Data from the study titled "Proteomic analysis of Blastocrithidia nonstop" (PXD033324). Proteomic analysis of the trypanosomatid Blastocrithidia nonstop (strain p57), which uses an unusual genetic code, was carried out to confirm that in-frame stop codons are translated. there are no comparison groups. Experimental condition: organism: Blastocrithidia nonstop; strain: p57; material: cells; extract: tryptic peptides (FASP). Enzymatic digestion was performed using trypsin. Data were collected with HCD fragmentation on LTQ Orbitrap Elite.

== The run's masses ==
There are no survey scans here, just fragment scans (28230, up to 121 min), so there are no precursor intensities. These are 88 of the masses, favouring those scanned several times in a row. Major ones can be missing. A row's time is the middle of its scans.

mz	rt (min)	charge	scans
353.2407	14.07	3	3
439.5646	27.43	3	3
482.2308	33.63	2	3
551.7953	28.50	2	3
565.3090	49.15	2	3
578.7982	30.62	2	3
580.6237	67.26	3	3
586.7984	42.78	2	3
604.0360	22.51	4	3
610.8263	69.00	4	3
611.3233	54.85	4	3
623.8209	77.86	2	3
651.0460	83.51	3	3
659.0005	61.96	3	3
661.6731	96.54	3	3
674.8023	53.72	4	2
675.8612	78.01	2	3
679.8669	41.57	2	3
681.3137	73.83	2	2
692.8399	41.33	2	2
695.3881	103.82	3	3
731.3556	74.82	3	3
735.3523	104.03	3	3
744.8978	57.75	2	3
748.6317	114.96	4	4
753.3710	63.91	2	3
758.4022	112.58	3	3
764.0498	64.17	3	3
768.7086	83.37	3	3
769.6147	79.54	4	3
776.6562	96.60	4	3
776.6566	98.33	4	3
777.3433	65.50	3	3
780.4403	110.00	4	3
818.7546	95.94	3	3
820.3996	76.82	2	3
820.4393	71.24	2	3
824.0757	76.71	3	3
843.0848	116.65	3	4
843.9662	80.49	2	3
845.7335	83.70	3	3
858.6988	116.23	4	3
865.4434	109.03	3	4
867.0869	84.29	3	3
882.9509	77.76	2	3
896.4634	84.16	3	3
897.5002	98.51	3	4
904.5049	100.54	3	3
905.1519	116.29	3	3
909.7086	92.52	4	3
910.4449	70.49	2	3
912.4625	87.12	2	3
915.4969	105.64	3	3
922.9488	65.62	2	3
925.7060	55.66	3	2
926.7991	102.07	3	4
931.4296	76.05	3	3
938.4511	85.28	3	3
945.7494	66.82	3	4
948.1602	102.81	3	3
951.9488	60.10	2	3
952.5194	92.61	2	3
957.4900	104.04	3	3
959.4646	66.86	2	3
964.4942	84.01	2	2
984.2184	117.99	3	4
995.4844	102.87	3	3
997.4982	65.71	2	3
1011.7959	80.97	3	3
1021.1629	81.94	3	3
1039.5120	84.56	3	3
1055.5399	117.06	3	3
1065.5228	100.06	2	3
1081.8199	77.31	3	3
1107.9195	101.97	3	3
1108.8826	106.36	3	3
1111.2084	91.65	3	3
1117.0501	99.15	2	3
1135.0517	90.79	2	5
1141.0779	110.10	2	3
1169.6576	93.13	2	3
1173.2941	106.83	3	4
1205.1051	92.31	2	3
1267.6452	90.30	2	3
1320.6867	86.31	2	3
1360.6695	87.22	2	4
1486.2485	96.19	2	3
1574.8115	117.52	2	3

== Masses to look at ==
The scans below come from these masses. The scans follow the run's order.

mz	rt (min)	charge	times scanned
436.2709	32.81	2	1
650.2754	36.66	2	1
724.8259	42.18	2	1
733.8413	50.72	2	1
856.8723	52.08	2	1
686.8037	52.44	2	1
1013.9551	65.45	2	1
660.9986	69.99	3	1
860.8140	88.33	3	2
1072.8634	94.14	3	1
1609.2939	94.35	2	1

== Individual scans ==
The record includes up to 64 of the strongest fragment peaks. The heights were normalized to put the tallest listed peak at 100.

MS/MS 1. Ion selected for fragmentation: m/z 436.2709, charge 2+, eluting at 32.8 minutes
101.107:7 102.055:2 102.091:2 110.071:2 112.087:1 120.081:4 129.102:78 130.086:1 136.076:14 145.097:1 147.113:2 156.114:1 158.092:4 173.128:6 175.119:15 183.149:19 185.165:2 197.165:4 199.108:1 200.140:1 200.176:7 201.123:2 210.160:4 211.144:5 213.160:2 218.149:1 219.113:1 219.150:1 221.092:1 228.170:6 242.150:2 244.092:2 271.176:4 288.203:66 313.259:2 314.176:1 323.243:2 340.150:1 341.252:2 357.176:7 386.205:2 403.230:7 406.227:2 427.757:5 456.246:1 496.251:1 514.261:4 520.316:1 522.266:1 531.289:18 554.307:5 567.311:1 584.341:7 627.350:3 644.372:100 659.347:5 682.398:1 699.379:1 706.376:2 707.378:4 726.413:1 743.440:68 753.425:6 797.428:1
Fragment matches: 175.119 [y_1 +R]; 288.203 [y_2 +L]; 403.230 [y_3 +D]; 531.289 [y_4 +Q]; 644.372 [y_5 +L]; 743.440 [y_6 +V]; 228.170 [b_2 +KV]; 341.252 [b_3 +L]; 584.341 [b_5 +QD]; 158.092 [y_1-NH3]; 271.176 [y_2-NH3]; 386.205 [y_3-NH3]; 514.261 [y_4-NH3]; 627.350 [y_5-NH3]; 314.176 [y_5-NH3²⁺]; 726.413 [y_6-NH3]; 210.160 [b_2-H2O]; 211.144 [b_2-NH3]; 323.243 [b_3-H2O]; 567.311 [b_5-NH3]; 101.107 [a_1]; 200.176 [a_2]; 313.259 [a_3]; 427.757 [p-NH3²⁺]; 185.165 [internal VL-CO]; 213.160 [internal VL]; 242.150 [internal LQ]; 244.092 [internal QD]; 357.176 [internal LQD]; 456.246 [internal VLQD]; 112.087 [immonium R-NH3]
Interpretation: KVLQDLR (99%)

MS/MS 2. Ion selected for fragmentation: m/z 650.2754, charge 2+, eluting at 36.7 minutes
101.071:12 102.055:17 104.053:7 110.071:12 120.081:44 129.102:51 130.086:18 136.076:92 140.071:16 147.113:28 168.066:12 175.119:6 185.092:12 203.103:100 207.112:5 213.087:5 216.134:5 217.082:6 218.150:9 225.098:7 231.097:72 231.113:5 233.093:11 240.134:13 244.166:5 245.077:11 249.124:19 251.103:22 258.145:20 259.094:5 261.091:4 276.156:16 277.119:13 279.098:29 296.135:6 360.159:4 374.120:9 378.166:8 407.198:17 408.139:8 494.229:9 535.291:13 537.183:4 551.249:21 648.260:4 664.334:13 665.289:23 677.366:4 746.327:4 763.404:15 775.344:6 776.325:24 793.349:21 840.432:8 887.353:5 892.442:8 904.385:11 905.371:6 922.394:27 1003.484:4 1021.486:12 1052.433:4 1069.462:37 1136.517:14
Fragment matches: 147.113 [y_1 +K]; 276.156 [y_2 +E]; 407.198 [y_3 +M]; 494.229 [y_4 +S]; 551.249 [y_5 +G]; 665.289 [y_6 +N]; 793.349 [y_7 +Q]; 922.394 [y_8 +E]; 1069.462 [y_9 +F]; 231.097 [b_2 +TE]; 378.166 [b_3 +F]; 129.102 [y_1-H2O]; 130.086 [y_1-NH3]; 258.145 [y_2-H2O]; 648.260 [y_6-NH3]; 775.344 [y_7-H2O]; 776.325 [y_7-NH3]; 904.385 [y_8-H2O]; 905.371 [y_8-NH3]; 1052.433 [y_9-NH3]; 213.087 [b_2-H2O]; 360.159 [b_3-H2O]; 203.103 [a_2]; 249.124 [internal EF-CO]; 261.091 [internal ME]; 277.119 [internal EF]; 101.071 [immonium Q]; 102.055 [immonium E]; 104.053 [immonium M]; 120.081 [immonium F]
Interpretation: TEFEQNGSMEK (90%)

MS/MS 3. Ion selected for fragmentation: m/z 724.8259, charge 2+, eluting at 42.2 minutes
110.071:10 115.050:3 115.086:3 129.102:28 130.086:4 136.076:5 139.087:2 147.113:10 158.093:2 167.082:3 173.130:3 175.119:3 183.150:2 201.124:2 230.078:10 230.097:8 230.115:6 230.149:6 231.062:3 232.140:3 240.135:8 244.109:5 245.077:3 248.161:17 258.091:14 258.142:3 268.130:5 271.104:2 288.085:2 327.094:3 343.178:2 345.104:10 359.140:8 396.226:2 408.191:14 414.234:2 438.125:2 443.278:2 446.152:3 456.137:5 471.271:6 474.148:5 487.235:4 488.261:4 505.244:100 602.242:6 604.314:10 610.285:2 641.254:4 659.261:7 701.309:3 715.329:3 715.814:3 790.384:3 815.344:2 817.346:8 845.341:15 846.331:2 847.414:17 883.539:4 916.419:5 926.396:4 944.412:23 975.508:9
Fragment matches: 147.113 [y_1 +K]; 248.161 [y_2 +T]; 408.191 [y_3 +C[Carbamidomethyl]]; 505.244 [y_4 +P]; 604.314 [y_5 +V]; 847.414 [y_7 +GW]; 975.508 [y_8 +K]; 488.261 [y_8²⁺]; 115.050 [b_2 +GG]; 230.078 [b_3 +D]; 345.104 [b_4 +D]; 474.148 [b_5 +E]; 602.242 [b_6 +K]; 659.261 [b_7 +G]; 845.341 [b_8 +W]; 944.412 [b_9 +V]; 129.102 [y_1-H2O]; 130.086 [y_1-NH3]; 230.149 [y_2-H2O]; 487.235 [y_4-H2O]; 327.094 [b_4-H2O]; 456.137 [b_5-H2O]; 641.254 [b_7-H2O]; 926.396 [b_9-H2O]; 446.152 [a_5]; 817.346 [a_8]; 916.419 [a_9]; 230.097 [internal PC[Carbamidomethyl]-CO]; 231.062 [internal DD]; 244.109 [internal GW]; 245.077 [internal DE]; 258.091 [internal PC[Carbamidomethyl]]; 288.085 [internal GDD]; 343.178 [internal GWV]; 359.140 [internal PC[Carbamidomethyl]T]; 471.271 [internal KGWV]
Interpretation: GGDDEKGWVPC[Carbamidomethyl]TK (99%)

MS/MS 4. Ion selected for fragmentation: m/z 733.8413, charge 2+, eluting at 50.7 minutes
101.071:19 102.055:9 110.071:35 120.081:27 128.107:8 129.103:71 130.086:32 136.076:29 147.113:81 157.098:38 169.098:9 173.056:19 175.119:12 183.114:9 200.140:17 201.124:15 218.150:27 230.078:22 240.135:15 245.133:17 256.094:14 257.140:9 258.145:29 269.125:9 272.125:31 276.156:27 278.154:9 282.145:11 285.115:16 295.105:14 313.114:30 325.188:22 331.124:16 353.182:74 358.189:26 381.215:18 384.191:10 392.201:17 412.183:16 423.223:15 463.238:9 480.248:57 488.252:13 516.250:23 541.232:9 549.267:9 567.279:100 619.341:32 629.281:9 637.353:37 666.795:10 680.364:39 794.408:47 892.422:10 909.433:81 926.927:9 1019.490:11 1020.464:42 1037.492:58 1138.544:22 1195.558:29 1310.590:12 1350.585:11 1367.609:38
Fragment matches: 147.113 [y_1 +K]; 276.156 [y_2 +E]; 423.223 [y_3 +F]; 480.248 [y_4 +G]; 567.279 [y_5 +S]; 680.364 [y_6 +L]; 794.408 [y_7 +N]; 909.433 [y_8 +D]; 1037.492 [y_9 +Q]; 1138.544 [y_10 +T]; 1195.558 [y_11 +G]; 1310.590 [y_12 +D]; 1367.609 [y_13 +G]; 157.098 [b_2 +VG]; 272.125 [b_3 +D]; 130.086 [y_1-NH3]; 258.145 [y_2-H2O]; 549.267 [y_5-H2O]; 1019.490 [y_9-H2O]; 1020.464 [y_9-NH3]; 1350.585 [y_13-NH3]; 412.183 [b_5-H2O]; 541.232 [b_6-NH3]; 129.103 [a_2]; 173.056 [internal GD]; 183.114 [internal LS-H2O]; 201.124 [internal LS]; 230.078 [internal DN]; 331.124 [internal GDGT]; 101.071 [immonium Q]; 102.055 [immonium E]; 120.081 [immonium F]
Interpretation: VGDGTQDNLSGFEK (99%)

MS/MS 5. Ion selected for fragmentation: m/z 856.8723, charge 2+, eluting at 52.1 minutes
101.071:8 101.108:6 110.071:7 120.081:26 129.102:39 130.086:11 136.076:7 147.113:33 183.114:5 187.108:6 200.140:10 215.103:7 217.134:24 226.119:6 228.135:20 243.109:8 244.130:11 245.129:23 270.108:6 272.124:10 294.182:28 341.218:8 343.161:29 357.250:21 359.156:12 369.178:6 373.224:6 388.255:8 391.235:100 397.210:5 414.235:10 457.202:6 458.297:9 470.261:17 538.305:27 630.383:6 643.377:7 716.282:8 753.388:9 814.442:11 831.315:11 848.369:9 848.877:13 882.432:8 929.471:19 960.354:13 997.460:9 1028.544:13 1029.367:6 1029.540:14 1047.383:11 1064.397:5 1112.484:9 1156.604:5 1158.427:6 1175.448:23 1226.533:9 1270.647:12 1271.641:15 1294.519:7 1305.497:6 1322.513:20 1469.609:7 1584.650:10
Fragment matches: 147.113 [y_1 +K]; 294.182 [y_2 +F]; 391.235 [y_3 +P]; 538.305 [y_4 +F]; 753.388 [y_6 +SQ]; 882.432 [y_7 +E]; 997.460 [y_8 +D]; 1112.484 [y_9 +D]; 1226.533 [y_10 +N]; 1469.609 [y_12 +DQ]; 1584.650 [y_13 +D]; 244.130 [b_2 +KD]; 359.156 [b_3 +D]; 716.282 [b_6 +QND]; 831.315 [b_7 +D]; 960.354 [b_8 +E]; 1047.383 [b_9 +S]; 1175.448 [b_10 +Q]; 1322.513 [b_11 +F]; 129.102 [y_1-H2O]; 130.086 [y_1-NH3]; 373.224 [y_3-H2O]; 226.119 [b_2-H2O]; 1029.367 [b_9-H2O]; 1158.427 [b_10-NH3]; 1305.497 [b_11-NH3]; 101.108 [a_1]; 1294.519 [a_11]; 848.369 [p-NH3²⁺]; 217.134 [internal FP-CO]; 243.109 [internal QN]; 245.129 [internal FP]; 101.071 [immonium Q]; 120.081 [immonium F]; 848.877 [p-NH3²⁺ M+1]
Interpretation: KDDQNDDESQFPFK (99%)

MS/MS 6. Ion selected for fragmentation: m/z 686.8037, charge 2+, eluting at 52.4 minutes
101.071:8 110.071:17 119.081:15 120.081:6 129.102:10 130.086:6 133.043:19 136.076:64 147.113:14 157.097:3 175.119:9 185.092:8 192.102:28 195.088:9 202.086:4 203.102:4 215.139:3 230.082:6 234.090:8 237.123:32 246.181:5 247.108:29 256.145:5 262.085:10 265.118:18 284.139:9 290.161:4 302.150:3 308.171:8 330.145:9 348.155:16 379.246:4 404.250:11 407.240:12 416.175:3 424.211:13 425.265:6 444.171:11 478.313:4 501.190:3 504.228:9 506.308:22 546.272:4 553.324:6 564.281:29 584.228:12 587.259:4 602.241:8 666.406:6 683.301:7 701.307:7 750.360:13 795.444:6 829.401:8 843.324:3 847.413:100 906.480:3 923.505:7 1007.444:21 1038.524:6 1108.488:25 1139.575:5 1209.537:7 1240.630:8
Fragment matches: 147.113 [y_1 +K]; 246.181 [y_2 +V]; 404.250 [y_4 +GT]; 564.281 [y_5 +C[Carbamidomethyl]]; 750.360 [y_6 +W]; 847.413 [y_7 +P]; 424.211 [y_7²⁺]; 1007.444 [y_8 +C[Carbamidomethyl]]; 504.228 [y_8²⁺]; 1108.488 [y_9 +T]; 1209.537 [y_10 +T]; 265.118 [b_2 +YT]; 129.102 [y_1-H2O]; 130.086 [y_1-NH3]; 546.272 [y_5-H2O]; 829.401 [y_7-H2O]; 247.108 [b_2-H2O]; 348.155 [b_3-H2O]; 237.123 [a_2]; 185.092 [internal TT-H2O]; 203.102 [internal TT]; 234.090 [internal TC[Carbamidomethyl]-CO]; 256.145 [internal PW-CO]; 262.085 [internal TC[Carbamidomethyl]]; 284.139 [internal PW]; 444.171 [internal C[Carbamidomethyl]PW]; 501.190 [internal PWC[Carbamidomethyl]G]; 602.241 [internal PWC[Carbamidomethyl]GT]; 701.307 [internal PWC[Carbamidomethyl]GTV]; 133.043 [immonium C(cam)]; 136.076 [immonium Y]
Interpretation: YTTC[Carbamidomethyl]PWC[Carbamidomethyl]GTVK (99%)

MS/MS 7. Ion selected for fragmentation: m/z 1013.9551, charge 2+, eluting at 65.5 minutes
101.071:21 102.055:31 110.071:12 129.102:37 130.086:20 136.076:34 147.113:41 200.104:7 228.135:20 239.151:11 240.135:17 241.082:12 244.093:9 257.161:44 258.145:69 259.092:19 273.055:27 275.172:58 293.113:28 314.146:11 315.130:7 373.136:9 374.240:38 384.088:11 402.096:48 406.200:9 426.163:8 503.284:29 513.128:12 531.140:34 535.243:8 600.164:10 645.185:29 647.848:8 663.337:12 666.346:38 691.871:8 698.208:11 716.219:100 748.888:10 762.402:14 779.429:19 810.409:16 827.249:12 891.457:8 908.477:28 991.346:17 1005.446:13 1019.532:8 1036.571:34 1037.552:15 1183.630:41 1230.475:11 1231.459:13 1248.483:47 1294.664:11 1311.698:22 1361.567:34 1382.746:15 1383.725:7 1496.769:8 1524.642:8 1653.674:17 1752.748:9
Fragment matches: 147.113 [y_1 +K]; 275.172 [y_2 +Q]; 374.240 [y_3 +V]; 503.284 [y_4 +E]; 666.346 [y_5 +Y]; 779.429 [y_6 +I]; 908.477 [y_7 +E]; 1036.571 [y_8 +K]; 1183.630 [y_9 +F]; 1311.698 [y_10 +Q]; 1382.746 [y_11 +A]; 691.871 [y_11²⁺]; 1496.769 [y_12 +N]; 748.888 [y_12²⁺]; 273.055 [b_2 +C[Pyro-carbamidomethyl]E]; 402.096 [b_3 +E]; 531.140 [b_4 +E]; 645.185 [b_5 +N]; 716.219 [b_6 +A]; 991.346 [b_8 +QF]; 1248.483 [b_10 +KE]; 1361.567 [b_11 +I]; 1524.642 [b_12 +Y]; 1653.674 [b_13 +E]; 1752.748 [b_14 +V]; 129.102 [y_1-H2O]; 130.086 [y_1-NH3]; 257.161 [y_2-H2O]; 258.145 [y_2-NH3]; 762.402 [y_6-NH3]; 891.457 [y_7-NH3]; 1019.532 [y_8-NH3]; 1294.664 [y_10-NH3]; 384.088 [b_3-H2O]; 513.128 [b_4-H2O]; 698.208 [b_6-H2O]; 827.249 [b_7-NH3]; 1230.475 [b_10-H2O]; 1231.459 [b_10-NH3]; 1005.446 [p-NH3²⁺]; 200.104 [internal AQ]; 228.135 [internal VQ]; 241.082 [internal EE-H2O]; 244.093 [internal EN]; 259.092 [internal EE]; 293.113 [internal YE]; 314.146 [internal NAQ]; 315.130 [internal ENA]; 373.136 [internal EEN]; 406.200 [internal EIY]; 535.243 [internal EIYE]; 101.071 [immonium Q]; 102.055 [immonium E]; 136.076 [immonium Y]
Interpretation: C[Pyro-carbamidomethyl]EEENAQFKEIYEVQK (75%); something else (25%)

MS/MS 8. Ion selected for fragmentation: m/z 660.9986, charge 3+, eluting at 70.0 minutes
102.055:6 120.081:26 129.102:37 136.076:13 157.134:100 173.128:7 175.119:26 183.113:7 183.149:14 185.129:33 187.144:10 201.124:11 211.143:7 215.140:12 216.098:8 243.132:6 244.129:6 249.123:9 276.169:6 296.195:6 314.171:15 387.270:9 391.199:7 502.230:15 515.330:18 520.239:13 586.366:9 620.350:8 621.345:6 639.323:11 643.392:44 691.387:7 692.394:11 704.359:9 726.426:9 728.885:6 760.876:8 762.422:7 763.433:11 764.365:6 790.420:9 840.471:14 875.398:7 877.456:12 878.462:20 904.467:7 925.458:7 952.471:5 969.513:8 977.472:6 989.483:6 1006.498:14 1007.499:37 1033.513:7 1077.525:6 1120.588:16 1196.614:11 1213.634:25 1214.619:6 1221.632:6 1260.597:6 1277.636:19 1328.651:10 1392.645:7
Fragment matches: 175.119 [y_1 +R]; 387.270 [y_3 +LV]; 515.330 [y_4 +Q]; 586.366 [y_5 +A]; 643.392 [y_6 +G]; 790.420 [y_7 +M[Oxidation]]; 904.467 [y_8 +N]; 1033.513 [y_9 +E]; 1277.636 [y_11 +PF]; 639.323 [y_11²⁺]; 1392.645 [y_12 +D]; 760.876 [y_13²⁺ +K]; 185.129 [b_2 +AI]; 314.171 [b_3 +E]; 704.359 [b_6 +FKD]; 1077.525 [b_9 +PFE]; 726.426 [y_7-CH4SO]; 840.471 [y_8-CH4SO]; 969.513 [y_9-CH4SO]; 1213.634 [y_11-CH4SO]; 1260.597 [y_11-NH3]; 1328.651 [y_12-CH4SO]; 728.885 [y_13-CH4SO²⁺]; 157.134 [a_2]; 215.140 [internal IE-CO]; 243.132 [internal IE]; 244.129 [internal KD]; 276.169 [internal FK]; 391.199 [internal FKD]; 520.239 [internal EFKD]; 102.055 [immonium E]; 120.081 [immonium F]
Interpretation: AIEFKDPFENM[Oxidation]GAQLVR (99%)

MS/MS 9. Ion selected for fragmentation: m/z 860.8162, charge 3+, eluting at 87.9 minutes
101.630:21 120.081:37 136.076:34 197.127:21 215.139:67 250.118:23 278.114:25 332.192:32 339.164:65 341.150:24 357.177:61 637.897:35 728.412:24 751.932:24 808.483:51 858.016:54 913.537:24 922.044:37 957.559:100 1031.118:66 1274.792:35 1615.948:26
Fragment matches: 332.192 [y_4]; 1274.792 [y_13]; 637.897 [y_13²⁺]; 751.932 [y_15²⁺ +NN]; 1615.948 [y_16 +L]; 808.483 [y_16²⁺]; 858.016 [y_17²⁺ +V]; 922.044 [y_18²⁺ +Q]; 957.559 [y_19²⁺ +A]; 357.177 [b_3 +EIN]; 913.537 [y_18-NH3²⁺]; 339.164 [b_3-H2O]; 215.139 [a_2]; 250.118 [internal NY-CO]; 278.114 [internal NY]; 120.081 [immonium F]; 136.076 [immonium Y]
Interpretation: EINYFAQVLNNPPRPLVAIVGGAK (90%)

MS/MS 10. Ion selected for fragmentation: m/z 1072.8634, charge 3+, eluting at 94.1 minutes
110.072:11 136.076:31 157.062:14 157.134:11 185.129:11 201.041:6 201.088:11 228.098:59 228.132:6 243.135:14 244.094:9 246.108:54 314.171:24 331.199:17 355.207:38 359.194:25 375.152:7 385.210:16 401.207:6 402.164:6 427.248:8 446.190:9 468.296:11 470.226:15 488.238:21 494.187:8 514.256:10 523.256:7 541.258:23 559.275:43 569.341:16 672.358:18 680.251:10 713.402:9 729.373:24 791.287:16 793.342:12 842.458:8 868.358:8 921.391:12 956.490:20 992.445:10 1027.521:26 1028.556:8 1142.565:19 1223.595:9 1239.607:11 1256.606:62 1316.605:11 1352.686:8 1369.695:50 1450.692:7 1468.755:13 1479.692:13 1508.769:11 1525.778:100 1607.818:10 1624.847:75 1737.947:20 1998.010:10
Fragment matches: 355.207 [y_3 +HAK]; 468.296 [y_4 +I]; 569.341 [y_5 +T]; 729.373 [y_6 +C[Carbamidomethyl]]; 842.458 [y_7 +L]; 956.490 [y_8 +N]; 1027.521 [y_9 +A]; 1142.565 [y_10 +D]; 1256.606 [y_11 +N]; 1369.695 [y_12 +L]; 1468.755 [y_13 +V]; 1525.778 [y_14 +G]; 1624.847 [y_15 +V]; 1737.947 [y_16 +I]; 246.108 [b_3 +SSA]; 359.194 [b_4 +L]; 488.238 [b_5 +E]; 559.275 [b_6 +A]; 672.358 [b_7 +I]; 1316.605 [b_13]; 1352.686 [y_12-NH3]; 1508.769 [y_14-NH3]; 1607.818 [y_15-NH3]; 1998.010 [y_18-NH3]; 157.062 [b_2-H2O]; 228.098 [b_3-H2O]; 470.226 [b_5-H2O]; 541.258 [b_6-H2O]; 331.199 [a_4]; 157.134 [internal AL-CO]; 185.129 [internal AL]; 201.088 [internal EA]; 243.135 [internal LE]; 244.094 [internal QD]; 314.171 [internal ALE]; 385.210 [internal ALEA]; 401.207 [internal SALE]; 402.164 [internal QDAS]; 494.187 [internal SENY]; 110.072 [immonium H]; 136.076 [immonium Y]
Interpretation: SSALEAIQDASENYIVGVLNDANLC[Carbamidomethyl]TIHAK (99%)

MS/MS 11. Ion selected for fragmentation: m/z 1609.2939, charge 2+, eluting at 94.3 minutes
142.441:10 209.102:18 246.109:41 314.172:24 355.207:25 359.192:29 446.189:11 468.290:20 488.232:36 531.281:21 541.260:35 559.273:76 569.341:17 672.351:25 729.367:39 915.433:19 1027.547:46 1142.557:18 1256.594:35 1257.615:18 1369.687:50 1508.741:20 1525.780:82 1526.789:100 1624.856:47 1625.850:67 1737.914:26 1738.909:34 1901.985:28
Fragment matches: 355.207 [y_3 +HAK]; 468.290 [y_4 +I]; 569.341 [y_5 +T]; 729.367 [y_6 +C[Carbamidomethyl]]; 1027.547 [y_9 +ANL]; 1142.557 [y_10 +D]; 1256.594 [y_11 +N]; 1369.687 [y_12 +L]; 1525.780 [y_14 +GV]; 1624.856 [y_15 +V]; 1737.914 [y_16 +I]; 246.109 [b_3 +SSA]; 359.192 [b_4 +L]; 488.232 [b_5 +E]; 559.273 [b_6 +A]; 672.351 [b_7 +I]; 915.433 [b_9 +QD]; 1508.741 [y_14-NH3]; 541.260 [b_6-H2O]; 209.102 [internal HA]; 314.172 [internal ALE]; 1526.789 [y_14 M+1]; 1625.850 [y_15 M+1]; 1738.909 [y_16 M+1]
Interpretation: SSALEAIQDASENYIVGVLNDANLC[Carbamidomethyl]TIHAK with an M+1 precursor (95%)

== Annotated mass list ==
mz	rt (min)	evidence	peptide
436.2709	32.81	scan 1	KVLQDLR
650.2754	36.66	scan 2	TEFEQNGSMEK
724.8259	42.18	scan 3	GGDDEKGWVPC[Carbamidomethyl]TK
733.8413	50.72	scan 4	VGDGTQDNLSGFEK
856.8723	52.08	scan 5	KDDQNDDESQFPFK
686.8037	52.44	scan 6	YTTC[Carbamidomethyl]PWC[Carbamidomethyl]GTVK
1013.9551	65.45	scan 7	C[Pyro-carbamidomethyl]EEENAQFKEIYEVQK (uncertain)
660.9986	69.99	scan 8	AIEFKDPFENM[Oxidation]GAQLVR
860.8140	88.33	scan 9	EINYFAQVLNNPPRPLVAIVGGAK
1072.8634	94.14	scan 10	SSALEAIQDASENYIVGVLNDANLC[Carbamidomethyl]TIHAK
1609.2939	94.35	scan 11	SSALEAIQDASENYIVGVLNDANLC[Carbamidomethyl]TIHAK with an M+1 precursor